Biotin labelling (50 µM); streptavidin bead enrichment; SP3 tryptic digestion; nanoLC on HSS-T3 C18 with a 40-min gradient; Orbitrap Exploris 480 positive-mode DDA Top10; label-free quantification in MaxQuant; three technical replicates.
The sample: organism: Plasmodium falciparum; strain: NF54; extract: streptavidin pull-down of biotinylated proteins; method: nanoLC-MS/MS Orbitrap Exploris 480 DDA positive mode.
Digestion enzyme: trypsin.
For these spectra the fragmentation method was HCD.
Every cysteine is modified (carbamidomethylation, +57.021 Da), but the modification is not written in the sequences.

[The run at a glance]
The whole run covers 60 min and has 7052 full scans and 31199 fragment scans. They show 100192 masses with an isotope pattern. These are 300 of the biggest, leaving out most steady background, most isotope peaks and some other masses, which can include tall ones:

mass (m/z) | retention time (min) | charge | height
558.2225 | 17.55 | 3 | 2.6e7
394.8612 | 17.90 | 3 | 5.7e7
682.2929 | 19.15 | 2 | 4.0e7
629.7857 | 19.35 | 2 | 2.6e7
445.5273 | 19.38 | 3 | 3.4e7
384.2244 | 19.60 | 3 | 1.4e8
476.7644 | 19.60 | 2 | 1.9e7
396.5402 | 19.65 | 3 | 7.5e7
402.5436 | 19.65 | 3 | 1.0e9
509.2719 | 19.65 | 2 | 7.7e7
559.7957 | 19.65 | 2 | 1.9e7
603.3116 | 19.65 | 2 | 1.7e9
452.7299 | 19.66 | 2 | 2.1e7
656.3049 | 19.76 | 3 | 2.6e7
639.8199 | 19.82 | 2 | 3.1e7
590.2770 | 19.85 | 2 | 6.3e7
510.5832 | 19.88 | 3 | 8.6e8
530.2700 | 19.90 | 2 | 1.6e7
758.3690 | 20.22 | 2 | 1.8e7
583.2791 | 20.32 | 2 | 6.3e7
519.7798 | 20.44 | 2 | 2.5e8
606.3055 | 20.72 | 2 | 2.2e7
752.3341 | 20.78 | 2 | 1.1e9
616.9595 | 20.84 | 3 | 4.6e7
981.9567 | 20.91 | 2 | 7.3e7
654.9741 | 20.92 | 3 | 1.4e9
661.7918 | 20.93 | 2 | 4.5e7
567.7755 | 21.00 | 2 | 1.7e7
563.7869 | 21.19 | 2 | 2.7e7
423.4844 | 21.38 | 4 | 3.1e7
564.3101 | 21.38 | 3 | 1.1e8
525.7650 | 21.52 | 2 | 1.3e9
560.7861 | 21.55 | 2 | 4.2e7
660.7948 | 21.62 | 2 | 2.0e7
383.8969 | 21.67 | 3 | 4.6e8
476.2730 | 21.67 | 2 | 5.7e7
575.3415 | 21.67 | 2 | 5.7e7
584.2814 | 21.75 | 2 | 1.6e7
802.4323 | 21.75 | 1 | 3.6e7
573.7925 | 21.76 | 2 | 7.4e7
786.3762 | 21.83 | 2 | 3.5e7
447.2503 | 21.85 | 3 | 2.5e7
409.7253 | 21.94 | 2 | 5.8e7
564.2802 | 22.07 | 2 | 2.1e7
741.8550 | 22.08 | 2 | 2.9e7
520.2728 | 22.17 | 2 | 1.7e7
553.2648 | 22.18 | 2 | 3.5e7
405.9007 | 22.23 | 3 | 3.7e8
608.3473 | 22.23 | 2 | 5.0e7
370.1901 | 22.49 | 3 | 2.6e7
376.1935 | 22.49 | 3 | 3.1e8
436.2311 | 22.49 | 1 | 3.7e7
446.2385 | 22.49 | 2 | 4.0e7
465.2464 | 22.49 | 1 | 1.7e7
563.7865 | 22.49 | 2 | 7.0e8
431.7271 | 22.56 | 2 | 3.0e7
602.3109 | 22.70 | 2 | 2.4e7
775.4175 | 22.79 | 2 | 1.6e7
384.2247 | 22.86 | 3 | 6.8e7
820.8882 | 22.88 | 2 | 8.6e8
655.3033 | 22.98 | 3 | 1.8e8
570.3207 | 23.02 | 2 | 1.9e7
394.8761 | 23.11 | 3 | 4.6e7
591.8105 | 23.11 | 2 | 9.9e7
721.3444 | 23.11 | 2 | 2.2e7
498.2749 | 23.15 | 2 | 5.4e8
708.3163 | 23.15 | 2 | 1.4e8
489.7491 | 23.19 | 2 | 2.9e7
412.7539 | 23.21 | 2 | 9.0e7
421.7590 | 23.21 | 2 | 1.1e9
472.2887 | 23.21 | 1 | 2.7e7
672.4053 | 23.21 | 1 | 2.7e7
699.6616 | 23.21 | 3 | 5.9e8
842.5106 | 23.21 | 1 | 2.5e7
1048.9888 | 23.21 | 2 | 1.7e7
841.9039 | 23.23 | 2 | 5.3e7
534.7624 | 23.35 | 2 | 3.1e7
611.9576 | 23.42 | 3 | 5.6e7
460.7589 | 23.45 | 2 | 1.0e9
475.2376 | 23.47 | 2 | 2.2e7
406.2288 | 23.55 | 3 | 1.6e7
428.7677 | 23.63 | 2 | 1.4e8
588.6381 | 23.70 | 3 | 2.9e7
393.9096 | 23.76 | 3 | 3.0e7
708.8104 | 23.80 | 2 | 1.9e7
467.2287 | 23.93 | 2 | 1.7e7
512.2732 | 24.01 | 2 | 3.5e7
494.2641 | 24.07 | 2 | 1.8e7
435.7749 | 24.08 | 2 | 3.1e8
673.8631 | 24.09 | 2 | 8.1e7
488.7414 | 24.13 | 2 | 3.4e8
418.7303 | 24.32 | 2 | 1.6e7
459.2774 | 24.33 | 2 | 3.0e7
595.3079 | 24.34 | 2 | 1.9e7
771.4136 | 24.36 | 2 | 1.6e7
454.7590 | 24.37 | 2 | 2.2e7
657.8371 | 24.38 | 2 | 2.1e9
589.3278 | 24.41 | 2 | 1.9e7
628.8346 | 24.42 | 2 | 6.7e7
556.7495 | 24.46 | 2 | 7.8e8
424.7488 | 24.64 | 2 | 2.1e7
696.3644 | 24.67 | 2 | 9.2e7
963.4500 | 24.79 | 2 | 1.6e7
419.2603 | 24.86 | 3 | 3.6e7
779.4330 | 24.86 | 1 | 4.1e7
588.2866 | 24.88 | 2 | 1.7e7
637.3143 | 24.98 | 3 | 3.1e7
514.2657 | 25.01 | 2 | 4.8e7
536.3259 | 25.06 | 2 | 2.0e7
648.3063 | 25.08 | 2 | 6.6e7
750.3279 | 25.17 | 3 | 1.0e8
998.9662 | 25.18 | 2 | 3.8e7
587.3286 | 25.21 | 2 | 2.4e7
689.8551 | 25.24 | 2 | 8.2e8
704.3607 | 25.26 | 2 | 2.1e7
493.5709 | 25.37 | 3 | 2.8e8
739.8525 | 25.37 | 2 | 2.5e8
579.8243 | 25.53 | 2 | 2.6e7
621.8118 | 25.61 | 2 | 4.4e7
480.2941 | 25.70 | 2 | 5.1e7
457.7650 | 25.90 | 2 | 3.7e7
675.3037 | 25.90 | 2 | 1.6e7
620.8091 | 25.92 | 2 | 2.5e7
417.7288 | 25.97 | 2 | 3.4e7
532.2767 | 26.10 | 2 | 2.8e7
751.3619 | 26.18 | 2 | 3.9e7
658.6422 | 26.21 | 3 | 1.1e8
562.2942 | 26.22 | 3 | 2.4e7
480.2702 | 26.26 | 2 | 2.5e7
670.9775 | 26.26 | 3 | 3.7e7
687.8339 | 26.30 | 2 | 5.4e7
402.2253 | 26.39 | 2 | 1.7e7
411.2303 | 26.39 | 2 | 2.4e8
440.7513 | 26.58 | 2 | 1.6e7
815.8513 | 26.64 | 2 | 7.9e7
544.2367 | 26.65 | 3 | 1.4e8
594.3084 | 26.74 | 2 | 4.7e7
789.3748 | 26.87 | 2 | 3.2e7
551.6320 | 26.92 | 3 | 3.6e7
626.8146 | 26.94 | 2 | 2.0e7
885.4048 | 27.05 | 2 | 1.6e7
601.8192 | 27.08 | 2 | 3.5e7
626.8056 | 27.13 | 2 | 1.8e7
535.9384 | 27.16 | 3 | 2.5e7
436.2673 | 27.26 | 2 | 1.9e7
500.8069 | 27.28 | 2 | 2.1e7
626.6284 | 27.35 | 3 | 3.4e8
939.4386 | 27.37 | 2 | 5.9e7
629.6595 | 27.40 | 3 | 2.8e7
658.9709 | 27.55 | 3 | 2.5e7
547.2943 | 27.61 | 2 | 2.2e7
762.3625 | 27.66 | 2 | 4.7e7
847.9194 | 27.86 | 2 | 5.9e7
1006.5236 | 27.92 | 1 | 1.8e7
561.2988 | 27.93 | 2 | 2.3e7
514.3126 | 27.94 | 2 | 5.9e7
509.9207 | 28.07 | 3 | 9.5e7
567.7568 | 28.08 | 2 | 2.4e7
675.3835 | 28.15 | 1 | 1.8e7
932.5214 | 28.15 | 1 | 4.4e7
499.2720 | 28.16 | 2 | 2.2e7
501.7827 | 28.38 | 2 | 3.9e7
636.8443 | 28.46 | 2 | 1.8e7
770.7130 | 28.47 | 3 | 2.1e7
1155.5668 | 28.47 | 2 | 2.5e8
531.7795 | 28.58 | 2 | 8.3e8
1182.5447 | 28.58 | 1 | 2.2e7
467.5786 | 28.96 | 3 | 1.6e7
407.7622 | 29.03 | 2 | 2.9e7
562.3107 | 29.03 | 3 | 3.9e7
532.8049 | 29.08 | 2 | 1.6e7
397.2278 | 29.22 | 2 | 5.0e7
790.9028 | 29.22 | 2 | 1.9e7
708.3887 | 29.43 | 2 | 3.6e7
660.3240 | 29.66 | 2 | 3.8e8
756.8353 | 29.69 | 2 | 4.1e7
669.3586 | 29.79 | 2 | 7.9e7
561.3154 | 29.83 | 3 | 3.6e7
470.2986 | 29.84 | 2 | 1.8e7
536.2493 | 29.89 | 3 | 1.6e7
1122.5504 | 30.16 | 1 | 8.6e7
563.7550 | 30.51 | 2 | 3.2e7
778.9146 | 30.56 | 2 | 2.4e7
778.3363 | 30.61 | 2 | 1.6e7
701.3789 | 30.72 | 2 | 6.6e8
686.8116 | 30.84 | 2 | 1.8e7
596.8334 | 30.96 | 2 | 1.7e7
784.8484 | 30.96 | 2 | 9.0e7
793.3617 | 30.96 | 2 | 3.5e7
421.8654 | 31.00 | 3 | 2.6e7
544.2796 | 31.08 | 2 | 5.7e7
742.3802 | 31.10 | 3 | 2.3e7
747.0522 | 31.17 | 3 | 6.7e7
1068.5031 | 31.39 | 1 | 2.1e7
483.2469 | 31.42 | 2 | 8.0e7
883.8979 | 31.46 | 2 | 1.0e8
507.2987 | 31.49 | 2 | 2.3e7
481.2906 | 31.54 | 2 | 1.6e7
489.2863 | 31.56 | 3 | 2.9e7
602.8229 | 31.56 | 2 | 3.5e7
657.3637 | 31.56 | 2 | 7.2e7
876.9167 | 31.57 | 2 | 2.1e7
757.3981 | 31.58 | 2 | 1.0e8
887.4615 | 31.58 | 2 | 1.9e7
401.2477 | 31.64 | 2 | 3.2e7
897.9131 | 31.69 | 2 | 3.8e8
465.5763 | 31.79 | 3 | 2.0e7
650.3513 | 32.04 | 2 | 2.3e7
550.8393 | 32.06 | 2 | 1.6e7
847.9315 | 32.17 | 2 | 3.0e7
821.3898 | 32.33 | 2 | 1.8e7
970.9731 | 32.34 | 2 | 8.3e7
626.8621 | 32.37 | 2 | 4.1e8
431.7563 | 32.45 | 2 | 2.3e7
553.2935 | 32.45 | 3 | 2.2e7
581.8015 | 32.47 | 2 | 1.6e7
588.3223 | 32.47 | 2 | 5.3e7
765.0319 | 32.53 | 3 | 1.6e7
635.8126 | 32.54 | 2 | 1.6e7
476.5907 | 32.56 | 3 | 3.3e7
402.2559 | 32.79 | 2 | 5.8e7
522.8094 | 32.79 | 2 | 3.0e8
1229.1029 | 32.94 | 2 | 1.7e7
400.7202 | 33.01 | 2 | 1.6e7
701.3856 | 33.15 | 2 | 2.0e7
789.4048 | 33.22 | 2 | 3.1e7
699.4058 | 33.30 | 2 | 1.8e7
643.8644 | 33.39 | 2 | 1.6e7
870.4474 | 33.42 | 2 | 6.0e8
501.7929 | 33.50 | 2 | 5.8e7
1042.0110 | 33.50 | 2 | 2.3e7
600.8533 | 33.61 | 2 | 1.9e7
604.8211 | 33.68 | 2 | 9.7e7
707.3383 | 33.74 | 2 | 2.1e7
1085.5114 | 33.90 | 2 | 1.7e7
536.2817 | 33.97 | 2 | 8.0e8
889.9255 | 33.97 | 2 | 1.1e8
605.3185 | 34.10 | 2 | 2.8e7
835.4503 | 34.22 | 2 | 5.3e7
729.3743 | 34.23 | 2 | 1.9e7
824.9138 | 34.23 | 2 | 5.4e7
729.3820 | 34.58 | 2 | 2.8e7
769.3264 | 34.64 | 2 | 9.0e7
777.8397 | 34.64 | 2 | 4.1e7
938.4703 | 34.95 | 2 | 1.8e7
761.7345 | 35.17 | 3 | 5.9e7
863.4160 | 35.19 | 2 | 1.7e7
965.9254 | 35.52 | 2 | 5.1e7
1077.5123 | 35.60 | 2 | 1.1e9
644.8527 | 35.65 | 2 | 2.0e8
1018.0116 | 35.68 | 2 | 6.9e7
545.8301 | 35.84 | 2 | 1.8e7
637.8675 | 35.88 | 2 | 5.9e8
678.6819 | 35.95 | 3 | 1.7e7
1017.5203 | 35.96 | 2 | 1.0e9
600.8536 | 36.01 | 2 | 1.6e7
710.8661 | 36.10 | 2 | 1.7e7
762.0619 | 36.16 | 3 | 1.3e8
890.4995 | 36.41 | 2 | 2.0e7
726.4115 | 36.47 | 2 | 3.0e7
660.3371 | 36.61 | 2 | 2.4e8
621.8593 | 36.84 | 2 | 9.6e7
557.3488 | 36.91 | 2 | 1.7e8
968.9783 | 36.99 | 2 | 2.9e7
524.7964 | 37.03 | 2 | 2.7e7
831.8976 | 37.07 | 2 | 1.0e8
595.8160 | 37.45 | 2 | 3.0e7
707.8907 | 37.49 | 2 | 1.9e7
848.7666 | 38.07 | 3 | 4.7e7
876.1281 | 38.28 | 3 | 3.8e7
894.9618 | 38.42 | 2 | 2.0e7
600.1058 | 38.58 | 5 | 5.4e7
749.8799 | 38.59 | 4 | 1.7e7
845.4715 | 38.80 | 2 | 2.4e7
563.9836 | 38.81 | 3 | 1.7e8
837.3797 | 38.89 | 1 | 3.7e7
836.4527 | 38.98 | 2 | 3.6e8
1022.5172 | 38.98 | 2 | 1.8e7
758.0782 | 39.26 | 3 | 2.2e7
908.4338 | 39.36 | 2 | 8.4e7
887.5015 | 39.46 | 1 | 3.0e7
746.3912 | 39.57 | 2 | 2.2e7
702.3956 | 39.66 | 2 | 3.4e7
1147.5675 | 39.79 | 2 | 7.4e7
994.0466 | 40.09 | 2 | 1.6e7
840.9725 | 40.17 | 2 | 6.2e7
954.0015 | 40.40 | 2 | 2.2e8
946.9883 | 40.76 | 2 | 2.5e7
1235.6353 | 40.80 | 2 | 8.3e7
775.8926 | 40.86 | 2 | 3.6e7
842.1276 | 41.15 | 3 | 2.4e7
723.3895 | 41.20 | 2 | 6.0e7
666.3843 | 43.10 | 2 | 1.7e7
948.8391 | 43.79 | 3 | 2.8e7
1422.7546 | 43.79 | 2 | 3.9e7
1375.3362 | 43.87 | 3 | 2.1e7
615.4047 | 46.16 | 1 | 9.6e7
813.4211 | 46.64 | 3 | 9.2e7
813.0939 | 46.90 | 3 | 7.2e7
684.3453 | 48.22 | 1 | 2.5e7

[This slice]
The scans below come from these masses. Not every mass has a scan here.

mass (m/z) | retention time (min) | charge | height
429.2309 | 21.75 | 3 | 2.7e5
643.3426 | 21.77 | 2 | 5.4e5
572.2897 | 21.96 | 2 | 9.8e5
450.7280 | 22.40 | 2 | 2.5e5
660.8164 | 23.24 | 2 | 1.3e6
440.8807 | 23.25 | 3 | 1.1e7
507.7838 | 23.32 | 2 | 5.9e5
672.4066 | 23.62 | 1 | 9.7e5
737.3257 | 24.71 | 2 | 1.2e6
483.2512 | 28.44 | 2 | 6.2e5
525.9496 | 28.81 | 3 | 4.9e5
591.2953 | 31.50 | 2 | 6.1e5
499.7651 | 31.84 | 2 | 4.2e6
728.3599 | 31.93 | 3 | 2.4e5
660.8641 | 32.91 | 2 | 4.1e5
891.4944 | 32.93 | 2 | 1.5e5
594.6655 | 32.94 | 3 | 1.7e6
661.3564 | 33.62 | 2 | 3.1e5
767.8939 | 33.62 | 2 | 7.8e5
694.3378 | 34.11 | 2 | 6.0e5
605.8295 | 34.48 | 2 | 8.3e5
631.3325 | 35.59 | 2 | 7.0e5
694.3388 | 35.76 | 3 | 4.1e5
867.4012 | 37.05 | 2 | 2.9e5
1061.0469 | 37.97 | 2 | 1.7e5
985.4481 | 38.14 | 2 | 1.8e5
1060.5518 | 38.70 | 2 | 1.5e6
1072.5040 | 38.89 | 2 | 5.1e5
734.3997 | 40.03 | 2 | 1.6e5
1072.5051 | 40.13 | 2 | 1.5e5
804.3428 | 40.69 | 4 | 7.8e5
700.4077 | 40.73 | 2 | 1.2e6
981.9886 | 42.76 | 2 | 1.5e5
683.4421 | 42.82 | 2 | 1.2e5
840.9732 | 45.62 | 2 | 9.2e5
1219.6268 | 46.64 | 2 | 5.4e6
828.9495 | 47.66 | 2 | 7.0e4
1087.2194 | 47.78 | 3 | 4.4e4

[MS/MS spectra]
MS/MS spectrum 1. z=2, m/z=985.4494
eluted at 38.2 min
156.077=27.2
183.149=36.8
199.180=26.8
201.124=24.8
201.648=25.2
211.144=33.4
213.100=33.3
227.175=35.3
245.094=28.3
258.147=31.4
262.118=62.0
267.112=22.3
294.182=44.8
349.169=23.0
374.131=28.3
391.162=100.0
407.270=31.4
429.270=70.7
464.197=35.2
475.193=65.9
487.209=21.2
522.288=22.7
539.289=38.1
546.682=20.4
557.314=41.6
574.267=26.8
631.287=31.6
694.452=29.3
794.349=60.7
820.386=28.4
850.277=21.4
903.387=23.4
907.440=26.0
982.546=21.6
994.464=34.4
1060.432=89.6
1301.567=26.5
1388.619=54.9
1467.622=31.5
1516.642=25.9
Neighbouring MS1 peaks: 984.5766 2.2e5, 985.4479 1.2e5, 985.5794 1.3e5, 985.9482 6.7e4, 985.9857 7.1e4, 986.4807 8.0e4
Ions assigned: y1 +H = 156.077, y2 +G = 213.100, y4 +FD = 475.193, y5 +V = 574.267, y6 +G = 631.287, y7 +Y = 794.349, y8 +I = 907.440, y9 +S = 994.464, b2 +FN = 262.118, b3 +E = 391.162, y16-NH3(2+) = 903.387, b2-NH3 = 245.094, b3-NH3 = 374.131, b4-NH3 = 487.209
Best hit: FNEIEEDVSIYGVFDGH
Confidence: 0.99

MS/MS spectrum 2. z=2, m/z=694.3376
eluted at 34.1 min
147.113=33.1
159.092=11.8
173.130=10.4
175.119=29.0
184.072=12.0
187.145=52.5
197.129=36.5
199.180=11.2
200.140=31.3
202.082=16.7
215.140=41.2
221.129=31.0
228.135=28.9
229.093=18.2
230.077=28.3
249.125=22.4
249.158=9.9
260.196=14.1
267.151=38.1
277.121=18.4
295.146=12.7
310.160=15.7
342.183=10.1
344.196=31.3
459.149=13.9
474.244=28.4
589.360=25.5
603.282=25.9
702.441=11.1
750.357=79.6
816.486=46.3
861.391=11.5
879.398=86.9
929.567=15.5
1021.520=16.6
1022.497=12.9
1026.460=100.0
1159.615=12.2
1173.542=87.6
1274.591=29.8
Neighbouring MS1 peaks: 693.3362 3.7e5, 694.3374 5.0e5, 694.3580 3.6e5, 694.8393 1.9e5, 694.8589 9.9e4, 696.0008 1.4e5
Ions assigned: y1 +R = 175.119, y4 +NGQ = 474.244, y5 +E = 603.282, y6 +F = 750.357, y7 +E = 879.398, y8 +F = 1026.460, y9 +F = 1173.542, y10 +T = 1274.591, b2 +IT = 215.140, y7-H2O = 861.391, b2-H2O = 197.129, b3-H2O = 344.196, a2 = 187.145, TF-CO internal = 221.129, TF internal = 249.125, FF-CO internal = 267.151, FE internal = 277.121, FF internal = 295.146
Best hit: ITFFEFENGQR
Confidence: 0.99
Another precursor seems to contribute: NDDNINISEILK, 2+, precursor 694.36. Ions: y1 = 147.113, b2 = 230.077, y2 = 260.196, b4 = 459.149, y5 = 589.360, y6 = 702.441, y7 = 816.486, y8 = 929.567

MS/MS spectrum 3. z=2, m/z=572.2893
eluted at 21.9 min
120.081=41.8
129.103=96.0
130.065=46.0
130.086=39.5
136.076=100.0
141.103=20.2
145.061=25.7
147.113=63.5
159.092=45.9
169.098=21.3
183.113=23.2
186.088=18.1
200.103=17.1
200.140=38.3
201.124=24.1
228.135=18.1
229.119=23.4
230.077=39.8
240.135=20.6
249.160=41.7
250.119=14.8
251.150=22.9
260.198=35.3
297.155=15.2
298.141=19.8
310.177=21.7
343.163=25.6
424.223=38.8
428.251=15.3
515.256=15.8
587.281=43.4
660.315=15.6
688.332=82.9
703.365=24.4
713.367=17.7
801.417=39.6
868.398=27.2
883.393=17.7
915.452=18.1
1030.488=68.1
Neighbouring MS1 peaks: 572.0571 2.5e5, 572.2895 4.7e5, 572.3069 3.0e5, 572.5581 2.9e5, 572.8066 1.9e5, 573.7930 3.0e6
Ions assigned: y1 +K = 147.113, y2 +Y = 310.177, y3 +N = 424.223, y4 +Y = 587.281, y5 +T = 688.332, y6 +I = 801.417, y7 +N = 915.452, y8 +N(deam) = 1030.488, b2 +LN(deam) = 229.119, b3 +N = 343.163, y1-H2O = 129.103, y1-NH3 = 130.086, a2 = 201.124, NI-CO internal = 200.140, NI internal = 228.135, N(deam)N internal = 230.077, immonium Y = 136.076
Best hit: LN(deam)NITYNYK
Confidence: 0.95

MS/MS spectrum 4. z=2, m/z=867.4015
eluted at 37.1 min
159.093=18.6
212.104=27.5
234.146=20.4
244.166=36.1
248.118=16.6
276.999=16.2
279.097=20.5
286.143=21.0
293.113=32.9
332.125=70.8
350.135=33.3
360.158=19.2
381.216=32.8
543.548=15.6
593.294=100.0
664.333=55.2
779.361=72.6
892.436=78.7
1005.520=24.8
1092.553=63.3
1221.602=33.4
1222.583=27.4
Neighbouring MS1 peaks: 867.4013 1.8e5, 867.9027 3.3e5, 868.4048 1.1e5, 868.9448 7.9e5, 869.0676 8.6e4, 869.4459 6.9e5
Ions assigned: y2 +SK = 234.146, y3 +F = 381.216, y5 +PD = 593.294, y6 +A = 664.333, y7 +D = 779.361, y8 +I = 892.436, y9 +I = 1005.520, y10 +S = 1092.553, y11 +E = 1221.602, b3 +DSF = 350.135, b3-H2O = 332.125, YE internal = 293.113, PDF internal = 360.158
Best hit: DSFYESIIDAPDFSK
Confidence: 0.99

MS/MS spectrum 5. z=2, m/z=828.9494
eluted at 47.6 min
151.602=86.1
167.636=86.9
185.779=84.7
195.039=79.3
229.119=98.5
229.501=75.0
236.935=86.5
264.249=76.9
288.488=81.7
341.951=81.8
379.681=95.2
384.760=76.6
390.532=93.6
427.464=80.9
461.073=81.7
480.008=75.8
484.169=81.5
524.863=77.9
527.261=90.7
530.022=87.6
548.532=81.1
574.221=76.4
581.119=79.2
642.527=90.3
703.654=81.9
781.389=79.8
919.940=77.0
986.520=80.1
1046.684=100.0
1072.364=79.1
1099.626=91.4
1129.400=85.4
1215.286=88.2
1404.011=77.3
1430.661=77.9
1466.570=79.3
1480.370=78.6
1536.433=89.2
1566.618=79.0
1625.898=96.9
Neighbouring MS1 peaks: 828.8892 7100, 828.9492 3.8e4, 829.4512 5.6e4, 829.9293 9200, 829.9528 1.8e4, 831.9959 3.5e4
Ions assigned: y9 = 986.520, y10 +I = 1099.626, b2 +ID = 229.119
Best hit: IDESLIIDIAFLGTH
Confidence: 0.55
Runners-up: another sequence or form [0.45]

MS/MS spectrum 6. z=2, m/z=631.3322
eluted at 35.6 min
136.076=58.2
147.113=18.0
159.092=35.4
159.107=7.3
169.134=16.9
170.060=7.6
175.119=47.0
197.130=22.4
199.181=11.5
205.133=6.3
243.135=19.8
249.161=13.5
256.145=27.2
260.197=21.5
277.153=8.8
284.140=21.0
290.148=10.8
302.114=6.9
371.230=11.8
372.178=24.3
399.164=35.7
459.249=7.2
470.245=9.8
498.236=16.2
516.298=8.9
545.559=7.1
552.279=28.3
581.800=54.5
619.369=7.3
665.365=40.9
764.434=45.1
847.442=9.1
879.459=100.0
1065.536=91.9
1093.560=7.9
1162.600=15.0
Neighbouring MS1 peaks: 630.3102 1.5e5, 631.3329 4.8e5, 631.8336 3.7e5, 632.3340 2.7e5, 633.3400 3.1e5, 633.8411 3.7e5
Ions assigned: y1 +R = 175.119, y2 +D = 290.148, y4 +YV = 552.279, y5 +L = 665.365, y6 +V = 764.434, y7 +D = 879.459, y8 +W = 1065.536, y9 +P = 1162.600, y9(2+) = 581.800, b2 +VP = 197.130, b4 +WD = 498.236, a2 = 169.134, a4 = 470.245, PW-CO internal = 256.145, PW internal = 284.140, WD internal = 302.114, immonium Y = 136.076, immonium W = 159.092
Best hit: VPWDVLYVDR
Confidence: 0.99

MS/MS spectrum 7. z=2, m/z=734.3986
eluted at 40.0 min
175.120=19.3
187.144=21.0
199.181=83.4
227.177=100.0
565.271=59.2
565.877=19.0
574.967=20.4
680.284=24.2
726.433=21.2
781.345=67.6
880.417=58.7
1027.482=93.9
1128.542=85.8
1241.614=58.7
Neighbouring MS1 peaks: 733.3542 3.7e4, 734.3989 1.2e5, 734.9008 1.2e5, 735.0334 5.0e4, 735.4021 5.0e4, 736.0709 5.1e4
Ions assigned: y1 +R = 175.120, y4 +FNE = 565.271, y6 +TD = 781.345, y7 +V = 880.417, y8 +F = 1027.482, y9 +T = 1128.542, y10 +L = 1241.614, b2 +IL = 227.177, a2 = 199.181
Best hit: ILLTFVTDFNER
Confidence: 0.99

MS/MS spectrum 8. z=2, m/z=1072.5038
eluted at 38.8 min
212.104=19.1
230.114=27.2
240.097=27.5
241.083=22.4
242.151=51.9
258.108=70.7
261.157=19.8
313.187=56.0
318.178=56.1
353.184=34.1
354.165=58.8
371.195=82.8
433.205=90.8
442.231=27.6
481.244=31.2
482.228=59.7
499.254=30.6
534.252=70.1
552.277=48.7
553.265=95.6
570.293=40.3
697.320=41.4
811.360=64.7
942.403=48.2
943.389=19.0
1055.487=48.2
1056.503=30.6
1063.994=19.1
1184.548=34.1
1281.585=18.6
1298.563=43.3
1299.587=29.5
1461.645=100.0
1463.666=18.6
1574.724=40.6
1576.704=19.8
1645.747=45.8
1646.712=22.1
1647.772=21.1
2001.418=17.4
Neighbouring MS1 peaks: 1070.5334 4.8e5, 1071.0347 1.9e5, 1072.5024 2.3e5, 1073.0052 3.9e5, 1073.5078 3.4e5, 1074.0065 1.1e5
Ions assigned: y2 +NK = 261.157, y3 +G = 318.178, y4 +N(deam) = 433.205, y5 +T = 534.252, y6 +Y = 697.320, y7 +N = 811.360, y8 +M = 942.403, y9 +L = 1055.487, y10 +E = 1184.548, y11 +N = 1298.563, y12 +Y = 1461.645, y13 +I = 1574.724, y14 +A = 1645.747, b2 +QE = 258.108, b3 +L = 371.195, b4 +Q = 499.254, b5 +A = 570.293, b2-H2O = 240.097, b2-NH3 = 241.083, b3-H2O = 353.184, b3-NH3 = 354.165, b4-H2O = 481.244, b4-NH3 = 482.228, b5-H2O = 552.277, b5-NH3 = 553.265, a2 = 230.114, prec-NH3(2+) = 1063.994, LQ internal = 242.151, LQA internal = 313.187, ELQA internal = 442.231
Best hit: QELQAIYNELMNYTN(deam)GNK
Confidence: 0.99

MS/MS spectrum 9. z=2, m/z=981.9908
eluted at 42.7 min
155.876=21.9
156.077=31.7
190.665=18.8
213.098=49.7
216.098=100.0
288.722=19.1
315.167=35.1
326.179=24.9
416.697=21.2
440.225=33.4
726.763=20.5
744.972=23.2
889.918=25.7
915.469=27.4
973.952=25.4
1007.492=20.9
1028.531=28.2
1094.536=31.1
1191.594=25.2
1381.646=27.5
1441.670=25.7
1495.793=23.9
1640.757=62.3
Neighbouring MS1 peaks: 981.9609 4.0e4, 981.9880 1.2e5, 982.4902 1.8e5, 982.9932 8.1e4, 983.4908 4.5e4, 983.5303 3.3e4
Ions assigned: y1 +H = 156.077, y2 +G = 213.098, y3 +I = 326.179, y4 +N = 440.225, y8 = 915.469, b2 +TN = 216.098, b3 +V = 315.167
Best hit: TNVDDINYLNTFLNIGH
Confidence: 0.90

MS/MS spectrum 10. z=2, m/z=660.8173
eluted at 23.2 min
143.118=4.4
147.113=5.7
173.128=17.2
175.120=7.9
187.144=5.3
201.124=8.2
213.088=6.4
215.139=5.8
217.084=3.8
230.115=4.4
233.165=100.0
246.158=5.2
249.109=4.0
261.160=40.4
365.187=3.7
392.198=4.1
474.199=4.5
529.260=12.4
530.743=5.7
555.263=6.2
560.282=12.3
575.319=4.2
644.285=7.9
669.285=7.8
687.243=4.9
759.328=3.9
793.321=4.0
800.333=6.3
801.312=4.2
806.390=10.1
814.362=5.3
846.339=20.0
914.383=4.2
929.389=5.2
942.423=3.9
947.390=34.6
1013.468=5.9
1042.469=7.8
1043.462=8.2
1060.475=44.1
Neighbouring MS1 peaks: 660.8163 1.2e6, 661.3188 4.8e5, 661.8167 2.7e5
Ions assigned: y1 +K = 147.113, y3 +MN = 392.198, y4 +H = 529.260, y5 +D = 644.285, y7 +SD = 846.339, y8 +T = 947.390, y8(2+) = 474.199, b2 +FI = 261.160, b9 = 1060.475, b9(2+) = 530.743, y8-H2O = 929.389, y9-NH3 = 1043.462, b9-H2O = 1042.469, a2 = 233.165, LT-CO internal = 187.144, LT internal = 215.139
Best hit: FILTSDDHMNK
Confidence: 0.99

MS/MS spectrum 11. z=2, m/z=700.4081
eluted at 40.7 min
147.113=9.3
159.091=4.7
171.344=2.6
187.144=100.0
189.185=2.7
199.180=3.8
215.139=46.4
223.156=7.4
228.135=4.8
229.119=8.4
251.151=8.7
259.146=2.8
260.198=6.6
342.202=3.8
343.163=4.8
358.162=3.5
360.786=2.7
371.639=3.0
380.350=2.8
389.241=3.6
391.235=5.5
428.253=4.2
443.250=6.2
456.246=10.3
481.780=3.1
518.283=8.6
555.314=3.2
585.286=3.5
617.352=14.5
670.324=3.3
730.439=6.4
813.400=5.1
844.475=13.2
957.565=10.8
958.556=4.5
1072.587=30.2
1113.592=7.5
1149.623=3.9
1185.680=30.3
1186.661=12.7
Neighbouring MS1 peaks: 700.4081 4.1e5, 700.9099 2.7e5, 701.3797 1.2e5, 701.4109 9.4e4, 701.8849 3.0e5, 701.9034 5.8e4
Ions assigned: y1 +K = 147.113, y2 +I = 260.198, y3 +E = 389.241, y4 +E = 518.283, y5 +V = 617.352, y6 +I = 730.439, y7 +N = 844.475, y8 +L = 957.565, y9 +D = 1072.587, y10 +I = 1185.680, b2 +TL = 215.139, b4 +ID = 443.250, a2 = 187.144, LN internal = 228.135, ID internal = 229.119, LID internal = 342.202, DLN internal = 343.163, VEE internal = 358.162, IDLN internal = 456.246
Best hit: TLIDLNIVEEIK
Confidence: 0.99

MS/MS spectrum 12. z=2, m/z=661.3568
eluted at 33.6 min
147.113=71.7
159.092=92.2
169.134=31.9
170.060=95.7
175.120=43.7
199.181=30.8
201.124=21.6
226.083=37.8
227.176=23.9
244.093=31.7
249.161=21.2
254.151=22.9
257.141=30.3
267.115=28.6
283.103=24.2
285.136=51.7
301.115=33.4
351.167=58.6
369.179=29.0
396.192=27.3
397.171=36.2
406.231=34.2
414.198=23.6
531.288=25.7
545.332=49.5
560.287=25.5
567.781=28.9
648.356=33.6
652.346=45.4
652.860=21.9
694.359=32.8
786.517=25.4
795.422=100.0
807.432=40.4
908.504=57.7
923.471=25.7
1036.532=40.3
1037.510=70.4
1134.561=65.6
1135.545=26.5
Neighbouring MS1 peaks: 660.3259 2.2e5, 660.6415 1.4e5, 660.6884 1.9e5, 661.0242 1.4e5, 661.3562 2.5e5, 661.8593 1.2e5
Ions assigned: y1 +K = 147.113, y4 +TSA = 406.231, y6 +LE = 648.356, y7 +F = 795.422, y8 +I = 908.504, b2 +QN(deam) = 244.093, b3 +G = 301.115, b4 +L = 414.198, y2-NH3 = 201.124, b2-H2O = 226.083, b3-H2O = 283.103, b4-H2O = 396.192, b4-NH3 = 397.171, prec-H2O(2+) = 652.346
Best hit: QN(deam)GLIFLETSAK
Confidence: 0.98

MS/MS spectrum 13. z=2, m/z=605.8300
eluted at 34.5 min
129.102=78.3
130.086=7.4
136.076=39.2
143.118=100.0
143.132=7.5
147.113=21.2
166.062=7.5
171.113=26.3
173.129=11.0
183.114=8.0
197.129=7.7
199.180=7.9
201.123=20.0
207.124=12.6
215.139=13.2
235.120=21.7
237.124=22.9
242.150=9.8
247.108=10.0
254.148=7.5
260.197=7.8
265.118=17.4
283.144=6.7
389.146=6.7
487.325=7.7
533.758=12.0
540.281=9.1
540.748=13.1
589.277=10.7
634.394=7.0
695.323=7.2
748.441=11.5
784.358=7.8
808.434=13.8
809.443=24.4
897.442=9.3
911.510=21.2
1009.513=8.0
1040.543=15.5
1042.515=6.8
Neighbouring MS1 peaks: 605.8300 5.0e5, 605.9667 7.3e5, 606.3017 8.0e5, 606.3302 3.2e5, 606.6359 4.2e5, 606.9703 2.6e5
Ions assigned: y1 +K = 147.113, y2 +L = 260.197, y4 +NL = 487.325, y5 +F = 634.394, y6 +N = 748.441, y8 +EY = 1040.543, b2 +GI = 171.113, y1-H2O = 129.102, y1-NH3 = 130.086, a2 = 143.118, immonium Y = 136.076
Best hit: GIEYNFNLLK
Confidence: 0.99

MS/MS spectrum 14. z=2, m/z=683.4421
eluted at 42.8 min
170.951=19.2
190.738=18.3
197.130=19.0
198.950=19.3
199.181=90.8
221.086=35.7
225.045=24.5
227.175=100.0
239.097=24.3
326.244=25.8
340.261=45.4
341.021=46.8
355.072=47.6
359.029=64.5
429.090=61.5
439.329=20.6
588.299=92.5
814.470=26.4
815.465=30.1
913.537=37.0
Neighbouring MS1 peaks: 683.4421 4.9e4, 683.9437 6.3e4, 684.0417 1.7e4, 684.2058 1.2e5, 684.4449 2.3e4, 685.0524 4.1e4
Ions assigned: y5 = 588.299, y7 +IL = 814.470, y8 +V = 913.537, b2 +II = 227.175, b3 +L = 340.261, a2 = 199.181, LLV internal = 326.244, ILLV internal = 439.329
Best hit: IILLVILPENTK
Confidence: 0.90

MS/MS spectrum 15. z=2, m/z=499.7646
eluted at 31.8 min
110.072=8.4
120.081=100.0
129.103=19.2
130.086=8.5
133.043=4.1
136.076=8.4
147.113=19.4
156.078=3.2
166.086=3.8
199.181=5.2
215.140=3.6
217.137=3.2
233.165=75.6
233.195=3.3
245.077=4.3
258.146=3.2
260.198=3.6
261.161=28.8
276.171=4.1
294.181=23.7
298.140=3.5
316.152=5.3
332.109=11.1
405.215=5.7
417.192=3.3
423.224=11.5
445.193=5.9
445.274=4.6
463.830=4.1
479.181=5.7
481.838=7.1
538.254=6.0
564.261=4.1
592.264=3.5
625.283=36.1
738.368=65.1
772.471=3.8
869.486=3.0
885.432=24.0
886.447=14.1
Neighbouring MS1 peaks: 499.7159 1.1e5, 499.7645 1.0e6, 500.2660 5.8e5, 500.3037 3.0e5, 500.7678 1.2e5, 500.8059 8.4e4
Ions assigned: y1 +K = 147.113, y2 +F = 294.181, y3 +E = 423.224, y4 +D = 538.254, y5 +S = 625.283, y6 +L = 738.368, y7 +F = 885.432, b2 +LF = 261.161, y1-H2O = 129.103, y1-NH3 = 130.086, y2-H2O = 276.171, y3-H2O = 405.215, a2 = 233.165, DE internal = 245.077, LSD-H2O internal = 298.140, LSD internal = 316.152, SDE internal = 332.109, LSDE internal = 445.193, SDEF internal = 479.181, immonium F = 120.081
Best hit: LFLSDEFK
Confidence: 0.99

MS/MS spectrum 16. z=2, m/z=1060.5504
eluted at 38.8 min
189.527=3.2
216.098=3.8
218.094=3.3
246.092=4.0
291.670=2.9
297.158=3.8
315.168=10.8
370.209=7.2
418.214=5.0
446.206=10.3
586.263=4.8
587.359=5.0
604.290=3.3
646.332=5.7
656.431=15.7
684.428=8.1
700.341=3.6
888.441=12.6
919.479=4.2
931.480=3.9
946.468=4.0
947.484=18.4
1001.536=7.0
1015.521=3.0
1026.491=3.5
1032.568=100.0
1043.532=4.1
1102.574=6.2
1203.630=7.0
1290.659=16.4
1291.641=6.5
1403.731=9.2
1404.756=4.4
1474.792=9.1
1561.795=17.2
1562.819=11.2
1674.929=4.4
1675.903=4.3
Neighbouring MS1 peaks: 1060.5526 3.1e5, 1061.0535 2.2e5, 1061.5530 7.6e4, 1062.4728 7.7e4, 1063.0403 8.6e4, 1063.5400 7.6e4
Ions assigned: y5 = 587.359, y8 +GDE = 888.441, y9 +I = 1001.536, y10 +T = 1102.574, y11 +T = 1203.630, y12 +S = 1290.659, y13 +L = 1403.731, y14 +A = 1474.792, y15 +S = 1561.795, b3 +LSN = 315.168, b4 +M = 446.206, b6 +IS = 646.332, b3-H2O = 297.158, b7-NH3 = 700.341, a4 = 418.214
Best hit: LSNMISALSTTIGDENNIVK
Confidence: 0.99

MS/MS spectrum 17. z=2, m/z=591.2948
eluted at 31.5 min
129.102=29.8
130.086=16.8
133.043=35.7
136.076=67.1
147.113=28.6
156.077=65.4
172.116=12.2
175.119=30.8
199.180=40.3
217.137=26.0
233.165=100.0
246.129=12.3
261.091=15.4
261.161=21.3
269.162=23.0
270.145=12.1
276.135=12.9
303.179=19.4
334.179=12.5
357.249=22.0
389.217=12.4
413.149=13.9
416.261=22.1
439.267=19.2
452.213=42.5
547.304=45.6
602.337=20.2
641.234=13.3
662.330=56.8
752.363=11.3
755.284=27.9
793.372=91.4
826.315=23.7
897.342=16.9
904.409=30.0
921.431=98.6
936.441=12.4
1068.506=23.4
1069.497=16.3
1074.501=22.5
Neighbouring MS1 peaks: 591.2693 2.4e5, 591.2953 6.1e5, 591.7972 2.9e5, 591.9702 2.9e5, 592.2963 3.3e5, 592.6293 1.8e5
Ions assigned: y1 +R = 175.119, y2 +Q = 303.179, y3 +I = 416.261, y4 +M = 547.304, y5 +D = 662.330, y6 +M = 793.372, y7 +Q = 921.431, y8 +F = 1068.506, b2 +LF = 261.161, b3 +Q = 389.217, y7-NH3 = 904.409, y7-H2O(2+) = 452.213, a2 = 233.165, FQ internal = 276.135
Best hit: LFQMDMIQR
Confidence: 0.99

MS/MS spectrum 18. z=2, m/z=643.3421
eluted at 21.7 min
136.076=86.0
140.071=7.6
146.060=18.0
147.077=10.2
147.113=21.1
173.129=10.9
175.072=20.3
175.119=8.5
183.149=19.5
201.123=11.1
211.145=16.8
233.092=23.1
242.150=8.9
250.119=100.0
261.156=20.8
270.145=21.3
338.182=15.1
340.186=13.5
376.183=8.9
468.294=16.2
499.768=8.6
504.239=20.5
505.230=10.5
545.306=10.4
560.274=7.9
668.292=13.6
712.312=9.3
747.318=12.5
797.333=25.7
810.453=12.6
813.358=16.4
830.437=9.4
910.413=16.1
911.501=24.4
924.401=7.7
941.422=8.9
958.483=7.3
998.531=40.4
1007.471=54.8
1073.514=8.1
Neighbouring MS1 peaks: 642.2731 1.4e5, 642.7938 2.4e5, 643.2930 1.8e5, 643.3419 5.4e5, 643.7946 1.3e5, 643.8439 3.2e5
Ions assigned: y1 +K = 147.113, y4 +HAI = 468.294, y7 +NID = 810.453, y8 +T = 911.501, y9 +S = 998.531, y9(2+) = 499.768, b2 +SS = 175.072, b3-H2O = 270.145, b10-NH3(2+) = 505.230, a2 = 147.077
Best hit: SSLSTNIDHAIK
Confidence: 0.99
Another precursor seems to contribute: NYPLEYEDNK, 2+, precursor 642.79. Ions: y2 = 261.156, y3 = 376.183, y5 = 668.292, y6 = 797.333, y7 = 910.413, y8 = 1007.471

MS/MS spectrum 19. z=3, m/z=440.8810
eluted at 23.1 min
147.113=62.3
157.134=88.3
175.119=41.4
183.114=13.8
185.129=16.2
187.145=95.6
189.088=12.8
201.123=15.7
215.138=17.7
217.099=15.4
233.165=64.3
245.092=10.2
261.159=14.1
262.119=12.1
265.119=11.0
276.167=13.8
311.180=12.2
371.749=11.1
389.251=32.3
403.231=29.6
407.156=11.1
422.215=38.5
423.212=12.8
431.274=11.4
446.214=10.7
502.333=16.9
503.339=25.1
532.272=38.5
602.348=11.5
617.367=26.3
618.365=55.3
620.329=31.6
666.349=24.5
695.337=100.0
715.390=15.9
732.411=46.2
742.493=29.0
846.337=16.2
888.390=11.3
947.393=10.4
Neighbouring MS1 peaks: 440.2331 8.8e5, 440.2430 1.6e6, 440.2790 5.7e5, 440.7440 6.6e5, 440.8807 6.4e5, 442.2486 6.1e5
The same neutral mass as scan 10, in a different charge state and at about the same time. Recurring here: scan 10's b2, y1, y7 and y8.
Ions assigned: y1 +K = 147.113, y7 = 846.337, y8 +T = 947.393, b2 +FI = 261.159, a2 = 233.165
Best hit: FILTSDDHMNK
Confidence: 0.90

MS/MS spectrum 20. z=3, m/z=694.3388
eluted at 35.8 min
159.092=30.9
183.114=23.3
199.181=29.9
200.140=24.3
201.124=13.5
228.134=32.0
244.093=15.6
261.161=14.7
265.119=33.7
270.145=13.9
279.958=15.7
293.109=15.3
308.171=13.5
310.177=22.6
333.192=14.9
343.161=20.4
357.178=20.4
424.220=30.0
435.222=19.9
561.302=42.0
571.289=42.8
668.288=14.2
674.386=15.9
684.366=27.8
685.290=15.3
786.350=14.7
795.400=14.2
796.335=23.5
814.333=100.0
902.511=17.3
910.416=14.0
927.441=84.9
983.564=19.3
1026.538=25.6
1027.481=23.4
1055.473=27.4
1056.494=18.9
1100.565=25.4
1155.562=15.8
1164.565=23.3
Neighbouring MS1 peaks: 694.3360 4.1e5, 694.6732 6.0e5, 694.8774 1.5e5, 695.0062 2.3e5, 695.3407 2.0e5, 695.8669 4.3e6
Ions assigned: y2 +YK = 310.177, y3 +N = 424.220, y4 +F = 571.289, y5 +L = 684.366, y7 +NE = 927.441, y8 +V = 1026.538, b3 +IGH = 308.171, b6 +FDD = 685.290, b7 +E = 814.333, b9 +IQ = 1055.473, y6-H2O = 795.400, y7-NH3 = 910.416, b7-H2O = 796.335, a9 = 1027.481, QV-CO internal = 200.140, QV internal = 228.134, NE internal = 244.093, LF internal = 261.161, VNE internal = 343.161, NEL internal = 357.178
Best hit: IGHFDDEIQVNELFNYK
Confidence: 0.99

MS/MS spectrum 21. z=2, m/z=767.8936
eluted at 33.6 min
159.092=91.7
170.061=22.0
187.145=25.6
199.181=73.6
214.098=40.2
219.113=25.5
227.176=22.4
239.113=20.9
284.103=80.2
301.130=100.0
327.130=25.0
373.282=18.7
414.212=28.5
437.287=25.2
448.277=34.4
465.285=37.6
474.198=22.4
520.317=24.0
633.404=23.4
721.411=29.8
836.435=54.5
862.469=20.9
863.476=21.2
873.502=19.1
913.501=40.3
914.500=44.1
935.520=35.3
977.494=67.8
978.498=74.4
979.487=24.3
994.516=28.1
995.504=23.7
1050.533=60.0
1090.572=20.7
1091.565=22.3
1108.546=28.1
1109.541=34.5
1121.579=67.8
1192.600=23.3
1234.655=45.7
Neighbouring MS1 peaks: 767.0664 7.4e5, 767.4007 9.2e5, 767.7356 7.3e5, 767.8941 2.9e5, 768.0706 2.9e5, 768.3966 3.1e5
Ions assigned: y4 = 448.277, y7 +SSV = 721.411, y8 +D = 836.435, y10 +DV = 1050.533, y11 +A = 1121.579, y12 +L = 1234.655, b2 +WN = 301.130, b3 +L = 414.212, b2-NH3 = 284.103, immonium W = 159.092
Best hit: WNLADVDSSVSLTK
Confidence: 0.99

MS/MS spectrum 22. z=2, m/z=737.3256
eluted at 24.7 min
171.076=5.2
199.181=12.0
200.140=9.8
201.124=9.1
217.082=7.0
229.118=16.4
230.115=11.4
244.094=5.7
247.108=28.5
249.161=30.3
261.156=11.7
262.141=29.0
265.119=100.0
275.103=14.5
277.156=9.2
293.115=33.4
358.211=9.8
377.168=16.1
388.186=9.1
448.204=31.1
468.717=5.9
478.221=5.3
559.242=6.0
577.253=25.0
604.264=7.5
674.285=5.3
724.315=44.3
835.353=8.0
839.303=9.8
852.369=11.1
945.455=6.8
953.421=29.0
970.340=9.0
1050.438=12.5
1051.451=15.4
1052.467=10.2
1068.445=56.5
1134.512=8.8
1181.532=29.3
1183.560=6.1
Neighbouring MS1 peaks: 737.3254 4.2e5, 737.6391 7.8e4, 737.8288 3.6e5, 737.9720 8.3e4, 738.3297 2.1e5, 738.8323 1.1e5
Ions assigned: y2 +DK = 262.141, y3 +D = 377.168, y4 +A = 448.204, y5 +E = 577.253, y6 +F = 724.315, y7 +Q = 852.369, y8 +T = 953.421, y9 +D = 1068.445, y10 +L = 1181.532, b2 +EY = 293.115, y5-H2O = 559.242, y7-NH3 = 835.353, y9-H2O = 1050.438, b2-H2O = 275.103, b3-H2O = 388.186, b5-H2O = 604.264, a2 = 265.119, LD-CO internal = 201.124, DT internal = 217.082, LD internal = 229.118, TQ internal = 230.115, YL-CO internal = 249.161, YL internal = 277.156
Best hit: EYLDTQFEADDK
Confidence: 0.99

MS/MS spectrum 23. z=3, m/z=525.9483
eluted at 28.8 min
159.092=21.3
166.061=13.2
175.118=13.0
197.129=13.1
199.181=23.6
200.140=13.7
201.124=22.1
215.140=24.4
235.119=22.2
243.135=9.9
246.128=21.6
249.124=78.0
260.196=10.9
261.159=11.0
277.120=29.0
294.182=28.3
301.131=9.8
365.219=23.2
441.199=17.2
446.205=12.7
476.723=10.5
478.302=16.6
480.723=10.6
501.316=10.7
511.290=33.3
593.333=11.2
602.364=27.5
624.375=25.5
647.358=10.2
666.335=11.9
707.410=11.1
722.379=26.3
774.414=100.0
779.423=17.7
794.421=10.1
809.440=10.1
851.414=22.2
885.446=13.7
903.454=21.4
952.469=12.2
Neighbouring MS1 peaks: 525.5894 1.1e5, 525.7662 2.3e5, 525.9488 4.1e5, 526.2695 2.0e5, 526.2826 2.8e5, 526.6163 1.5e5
Ions assigned: y2 +FK = 294.182, y3 +A = 365.219, y4 +I = 478.302, y5 +D = 593.333, y6 +E = 722.379, y7 +E = 851.414, y8 +T = 952.469, b5 = 511.290, b6 +L = 624.375, b7-H2O = 707.410
Best hit: KGPVELTEEDIAFK
Confidence: 0.99

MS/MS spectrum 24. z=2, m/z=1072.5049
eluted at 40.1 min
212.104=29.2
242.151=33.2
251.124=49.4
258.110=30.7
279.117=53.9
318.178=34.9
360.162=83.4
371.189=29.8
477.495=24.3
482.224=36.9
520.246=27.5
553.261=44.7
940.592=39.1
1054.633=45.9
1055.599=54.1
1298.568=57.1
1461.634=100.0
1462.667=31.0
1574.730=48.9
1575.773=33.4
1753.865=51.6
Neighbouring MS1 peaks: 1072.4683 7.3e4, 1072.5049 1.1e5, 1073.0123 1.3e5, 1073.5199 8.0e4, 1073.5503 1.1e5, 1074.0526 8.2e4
The same precursor as scan 8. Shared peaks include that scan's b2, b3, y3, y11, y12 and y13.
Ions assigned: y3 +GNK = 318.178, y11 = 1298.568, y12 +Y = 1461.634, y13 +I = 1574.730, b2 +QE = 258.110, b3 +L = 371.189, b4-NH3 = 482.224, b5-NH3 = 553.261, LQ internal = 242.151
Best hit: QELQAIYNELMNYTN(deam)GNK
Confidence: 0.55
Runners-up: QELQAIYN(deam)ELMNYTNGNK [0.15]; QELQAIYNELMN(deam)YTNGNK [0.15]; another sequence or form [0.15]
The peaks do not settle the modification site.

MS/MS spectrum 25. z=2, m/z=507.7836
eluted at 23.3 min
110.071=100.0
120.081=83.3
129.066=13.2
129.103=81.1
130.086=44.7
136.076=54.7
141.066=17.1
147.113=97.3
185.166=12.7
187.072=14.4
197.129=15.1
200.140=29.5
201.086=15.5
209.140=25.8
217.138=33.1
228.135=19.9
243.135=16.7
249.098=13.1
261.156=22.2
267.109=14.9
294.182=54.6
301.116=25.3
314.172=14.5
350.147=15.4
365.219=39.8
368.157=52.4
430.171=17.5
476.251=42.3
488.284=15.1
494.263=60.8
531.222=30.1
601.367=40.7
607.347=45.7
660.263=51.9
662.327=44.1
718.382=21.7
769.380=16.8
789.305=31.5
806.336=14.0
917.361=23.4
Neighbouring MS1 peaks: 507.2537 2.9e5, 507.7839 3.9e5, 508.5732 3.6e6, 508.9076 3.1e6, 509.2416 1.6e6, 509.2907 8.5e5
Ions assigned: y1 +K = 147.113, y2 +N = 261.156, y4 +NI = 488.284, y5 +I = 601.367, b2 +AD = 187.072, b3 +N = 301.116, y1-H2O = 129.103, y1-NH3 = 130.086
Best hit: ADNIININK
Confidence: 0.99
Another precursor seems to contribute: TEHYEEQIEAFK, 3+, precursor 508.57. Ions: y2 = 294.182, y3 = 365.219, b3 = 368.157, y4 = 494.263, b4 = 531.222, y5 = 607.347, b5 = 660.263, b6 = 789.305, b7 = 917.361

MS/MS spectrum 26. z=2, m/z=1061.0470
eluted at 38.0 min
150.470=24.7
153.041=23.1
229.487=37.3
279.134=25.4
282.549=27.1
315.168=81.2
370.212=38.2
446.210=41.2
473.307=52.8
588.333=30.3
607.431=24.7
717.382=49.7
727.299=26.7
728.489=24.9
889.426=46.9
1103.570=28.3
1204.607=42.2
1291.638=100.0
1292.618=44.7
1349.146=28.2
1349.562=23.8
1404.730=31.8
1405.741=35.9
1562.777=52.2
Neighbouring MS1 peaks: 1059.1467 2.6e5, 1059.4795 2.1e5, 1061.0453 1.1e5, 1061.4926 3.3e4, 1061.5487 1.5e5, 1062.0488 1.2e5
Relative to scan 16, this peptide measures about 0.99 Da heavier. Recurring here: scan 16's b3 and b4. Shifted by that mass: that scan's y8 to 889.426, y10 to 1103.570, y11 to 1204.607, y12 to 1291.638, y15 to 1562.777.
Ions assigned: y4 = 473.307, y5 +N(deam) = 588.333, y6 +E = 717.382, y8 +GD = 889.426, y10 +TI = 1103.570, y11 +T = 1204.607, y12 +S = 1291.638, y15 +SAL = 1562.777, b3 +LSN = 315.168, b4 +M = 446.210, b14 = 1404.730, b14 iso1 = 1405.741
Best hit: LSNMISALSTTIGDEN(deam)NIVK
Confidence: 0.95

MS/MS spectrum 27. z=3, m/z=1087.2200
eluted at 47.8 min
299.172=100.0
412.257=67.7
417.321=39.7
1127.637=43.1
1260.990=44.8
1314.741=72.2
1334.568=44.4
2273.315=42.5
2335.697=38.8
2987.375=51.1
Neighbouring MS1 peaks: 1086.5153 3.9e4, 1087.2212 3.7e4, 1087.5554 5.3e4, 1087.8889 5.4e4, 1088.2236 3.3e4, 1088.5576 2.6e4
Ions assigned: y12 = 1314.741, b3 +NAI = 299.172, b4 +I = 412.257
Best hit: NAIIIDYNDIFNDFNYPSPVNNSVILFK
Confidence: 0.60
Runners-up: another sequence or form [0.40]

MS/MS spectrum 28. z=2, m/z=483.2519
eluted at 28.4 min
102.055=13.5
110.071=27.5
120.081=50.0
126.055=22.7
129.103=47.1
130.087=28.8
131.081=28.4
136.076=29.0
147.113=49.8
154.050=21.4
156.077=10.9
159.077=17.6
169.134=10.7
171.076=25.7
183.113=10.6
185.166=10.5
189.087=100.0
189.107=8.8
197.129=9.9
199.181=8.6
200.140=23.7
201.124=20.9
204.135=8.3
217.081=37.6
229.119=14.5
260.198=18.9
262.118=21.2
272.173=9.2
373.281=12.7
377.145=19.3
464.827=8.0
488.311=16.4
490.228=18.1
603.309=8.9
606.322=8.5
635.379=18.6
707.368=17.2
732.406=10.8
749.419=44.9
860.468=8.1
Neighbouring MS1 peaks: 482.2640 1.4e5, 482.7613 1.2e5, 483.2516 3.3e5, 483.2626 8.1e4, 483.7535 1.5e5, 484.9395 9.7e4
Ions assigned: y1 +K = 147.113, y2 +L = 260.198, y3 +L = 373.281, y4 +D = 488.311, y5 +F = 635.379, y6 +N = 749.419, b2 +SE = 217.081, y1-H2O = 129.103, y1-NH3 = 130.087, y6-NH3 = 732.406, y7-H2O = 860.468, a2 = 189.087, DL-CO internal = 201.124, DL internal = 229.119, NF internal = 262.118, NFD internal = 377.145, NFDL internal = 490.228, immonium E = 102.055, immonium F = 120.081
Best hit: SENFDLLK
Confidence: 0.99

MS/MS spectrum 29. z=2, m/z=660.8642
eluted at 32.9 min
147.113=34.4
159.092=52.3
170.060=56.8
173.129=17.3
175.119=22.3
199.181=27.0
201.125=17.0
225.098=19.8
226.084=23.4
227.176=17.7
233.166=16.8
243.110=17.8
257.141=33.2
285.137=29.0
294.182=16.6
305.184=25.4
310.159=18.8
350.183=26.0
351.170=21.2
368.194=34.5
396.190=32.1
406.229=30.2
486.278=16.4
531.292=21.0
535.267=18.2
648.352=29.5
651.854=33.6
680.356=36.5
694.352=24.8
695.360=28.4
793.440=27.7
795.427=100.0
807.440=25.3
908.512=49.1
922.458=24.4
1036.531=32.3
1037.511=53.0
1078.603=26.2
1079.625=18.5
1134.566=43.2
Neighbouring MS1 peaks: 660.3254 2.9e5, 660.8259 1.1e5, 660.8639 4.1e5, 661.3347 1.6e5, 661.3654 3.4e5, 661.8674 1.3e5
Against scan 12, the neutral mass is about 0.99 Da lighter. Shared peaks include that scan's y1, y4, y6, y7 and y8. Shifted by that mass: scan 12's b2 to 243.110.
Ions assigned: y1 +K = 147.113, y3 +SA = 305.184, y4 +T = 406.229, y5 +E = 535.267, y6 +L = 648.352, y7 +F = 795.427, y8 +I = 908.512, y10 +GL = 1078.603, b2 +QN = 243.110, y2-NH3 = 201.125, y10-NH3(2+) = 531.292, b2-H2O = 225.098, b2-NH3 = 226.084, b4-NH3 = 396.190, prec-H2O(2+) = 651.854
Best hit: QNGLIFLETSAK
Confidence: 0.99

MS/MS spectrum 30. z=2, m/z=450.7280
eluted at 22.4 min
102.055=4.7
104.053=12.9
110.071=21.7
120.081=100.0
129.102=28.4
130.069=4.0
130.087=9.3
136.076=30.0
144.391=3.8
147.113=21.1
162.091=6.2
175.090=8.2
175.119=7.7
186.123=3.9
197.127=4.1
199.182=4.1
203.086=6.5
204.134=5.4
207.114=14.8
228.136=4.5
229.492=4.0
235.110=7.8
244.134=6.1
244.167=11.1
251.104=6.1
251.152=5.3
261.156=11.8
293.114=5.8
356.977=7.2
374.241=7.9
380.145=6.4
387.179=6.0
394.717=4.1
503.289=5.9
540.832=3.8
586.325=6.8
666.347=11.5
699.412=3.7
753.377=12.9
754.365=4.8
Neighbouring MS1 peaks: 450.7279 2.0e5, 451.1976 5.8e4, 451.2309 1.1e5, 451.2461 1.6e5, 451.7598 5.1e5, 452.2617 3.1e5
Ions assigned: y1 +K = 147.113, y2 +N = 261.156, y3 +L = 374.241, y4 +E = 503.289, y5 +Y = 666.347, y6 +S = 753.377, b2 +FS = 235.110, y1-H2O = 129.102, y1-NH3 = 130.087, y2-NH3 = 244.134, a2 = 207.114, LN internal = 228.136, SY internal = 251.104, YE internal = 293.114, SYE internal = 380.145, immonium E = 102.055, immonium F = 120.081, immonium Y = 136.076
Best hit: FSYELNK
Confidence: 0.99

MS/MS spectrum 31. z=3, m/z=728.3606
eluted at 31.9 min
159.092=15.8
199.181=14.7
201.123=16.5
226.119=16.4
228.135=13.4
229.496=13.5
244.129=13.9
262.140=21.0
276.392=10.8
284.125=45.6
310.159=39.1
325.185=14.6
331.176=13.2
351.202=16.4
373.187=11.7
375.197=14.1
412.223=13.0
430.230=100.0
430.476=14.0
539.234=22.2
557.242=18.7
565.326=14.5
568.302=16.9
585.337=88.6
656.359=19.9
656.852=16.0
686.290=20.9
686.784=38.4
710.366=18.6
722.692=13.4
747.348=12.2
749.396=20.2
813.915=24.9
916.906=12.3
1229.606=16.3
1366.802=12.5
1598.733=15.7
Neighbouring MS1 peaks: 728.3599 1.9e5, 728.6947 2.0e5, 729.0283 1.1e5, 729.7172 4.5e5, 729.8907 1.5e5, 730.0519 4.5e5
Ions assigned: y3 +NNK = 375.197, y5 +PL = 585.337, y11(2+) = 656.359, y12(2+) +W = 749.396, y13(2+) +E = 813.915, b3 +SDK(bio) = 557.242, b4 +E = 686.290, b9(2+) = 686.784, b11 +LL = 1598.733, y2-NH3 = 244.129, y5-NH3 = 568.302, b3-H2O = 539.234, prec-NH3(3+) = 722.692, LN internal = 228.135, immonium W = 159.092
Best hit: SDK(bio)EWNRDDLLPLNNK
Confidence: 0.40
Runners-up: another sequence or form [0.60]

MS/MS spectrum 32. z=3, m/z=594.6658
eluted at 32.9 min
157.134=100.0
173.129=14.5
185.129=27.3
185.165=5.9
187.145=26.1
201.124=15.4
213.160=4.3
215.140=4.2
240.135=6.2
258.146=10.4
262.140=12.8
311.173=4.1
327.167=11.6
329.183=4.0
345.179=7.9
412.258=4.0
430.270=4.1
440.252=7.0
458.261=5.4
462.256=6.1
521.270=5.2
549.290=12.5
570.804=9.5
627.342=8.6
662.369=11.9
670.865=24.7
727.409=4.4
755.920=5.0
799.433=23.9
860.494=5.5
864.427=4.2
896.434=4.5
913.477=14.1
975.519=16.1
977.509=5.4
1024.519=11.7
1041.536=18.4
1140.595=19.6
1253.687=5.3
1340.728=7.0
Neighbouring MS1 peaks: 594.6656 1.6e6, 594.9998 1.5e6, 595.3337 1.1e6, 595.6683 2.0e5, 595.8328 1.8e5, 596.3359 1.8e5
Ions assigned: y2 +DK = 262.140, y4 +SL = 462.256, y5 +S = 549.290, y6 +L = 662.369, y7 +H = 799.433, y8 +N = 913.477, y9 +Q = 1041.536, y9(2+) = 521.270, y10 +V = 1140.595, y10(2+) = 570.804, y11 +L = 1253.687, y11(2+) = 627.342, y12 +S = 1340.728, y12(2+) = 670.865, y13(2+) +L = 727.409, y14(2+) +G = 755.920, b2 +AL = 185.129, b4 +SG = 329.183, y9-NH3 = 1024.519, b4-H2O = 311.173, a2 = 157.134, LS-CO internal = 173.129, LV-CO internal = 185.165, LS internal = 201.124, LV internal = 213.160, LSG-H2O internal = 240.135, LSG internal = 258.146, SGLS internal = 345.179
Best hit: ALSGLSLVQNHLSSLDK
Confidence: 0.99

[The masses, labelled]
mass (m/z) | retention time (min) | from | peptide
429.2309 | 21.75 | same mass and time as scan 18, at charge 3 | SSLSTNIDHAIK
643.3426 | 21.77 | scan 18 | SSLSTNIDHAIK
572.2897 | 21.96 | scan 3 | LN(deam)NITYNYK
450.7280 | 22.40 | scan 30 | FSYELNK
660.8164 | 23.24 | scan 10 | FILTSDDHMNK
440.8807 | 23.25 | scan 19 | FILTSDDHMNK
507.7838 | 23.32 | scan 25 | ADNIININK
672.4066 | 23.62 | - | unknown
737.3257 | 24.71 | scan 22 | EYLDTQFEADDK
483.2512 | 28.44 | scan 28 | SENFDLLK
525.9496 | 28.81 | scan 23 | KGPVELTEEDIAFK
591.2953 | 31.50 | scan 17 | LFQMDMIQR
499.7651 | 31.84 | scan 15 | LFLSDEFK
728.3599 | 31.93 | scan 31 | SDK(bio)EWNRDDLLPLNNK (only a guess)
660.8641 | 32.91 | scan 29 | QNGLIFLETSAK
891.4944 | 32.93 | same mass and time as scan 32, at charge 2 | ALSGLSLVQNHLSSLDK
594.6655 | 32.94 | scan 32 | ALSGLSLVQNHLSSLDK
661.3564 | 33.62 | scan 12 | QN(deam)GLIFLETSAK
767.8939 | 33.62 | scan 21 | WNLADVDSSVSLTK
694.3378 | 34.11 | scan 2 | ITFFEFENGQR
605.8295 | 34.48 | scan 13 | GIEYNFNLLK
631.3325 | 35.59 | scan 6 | VPWDVLYVDR
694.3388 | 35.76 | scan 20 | IGHFDDEIQVNELFNYK
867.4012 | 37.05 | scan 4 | DSFYESIIDAPDFSK
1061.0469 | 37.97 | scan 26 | LSNMISALSTTIGDEN(deam)NIVK
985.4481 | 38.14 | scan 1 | FNEIEEDVSIYGVFDGH
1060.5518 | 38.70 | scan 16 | LSNMISALSTTIGDENNIVK
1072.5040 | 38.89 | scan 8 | QELQAIYNELMNYTN(deam)GNK
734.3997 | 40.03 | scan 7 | ILLTFVTDFNER
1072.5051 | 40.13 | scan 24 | QELQAIYNELMNYTN(deam)GNK (site uncertain)
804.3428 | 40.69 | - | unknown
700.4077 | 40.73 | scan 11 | TLIDLNIVEEIK
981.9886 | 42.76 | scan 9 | TNVDDINYLNTFLNIGH
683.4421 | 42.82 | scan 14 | IILLVILPENTK
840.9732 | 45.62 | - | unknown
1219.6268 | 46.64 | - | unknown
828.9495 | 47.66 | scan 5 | IDESLIIDIAFLGTH (uncertain)
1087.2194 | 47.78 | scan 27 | NAIIIDYNDIFNDFNYPSPVNNSVILFK (uncertain)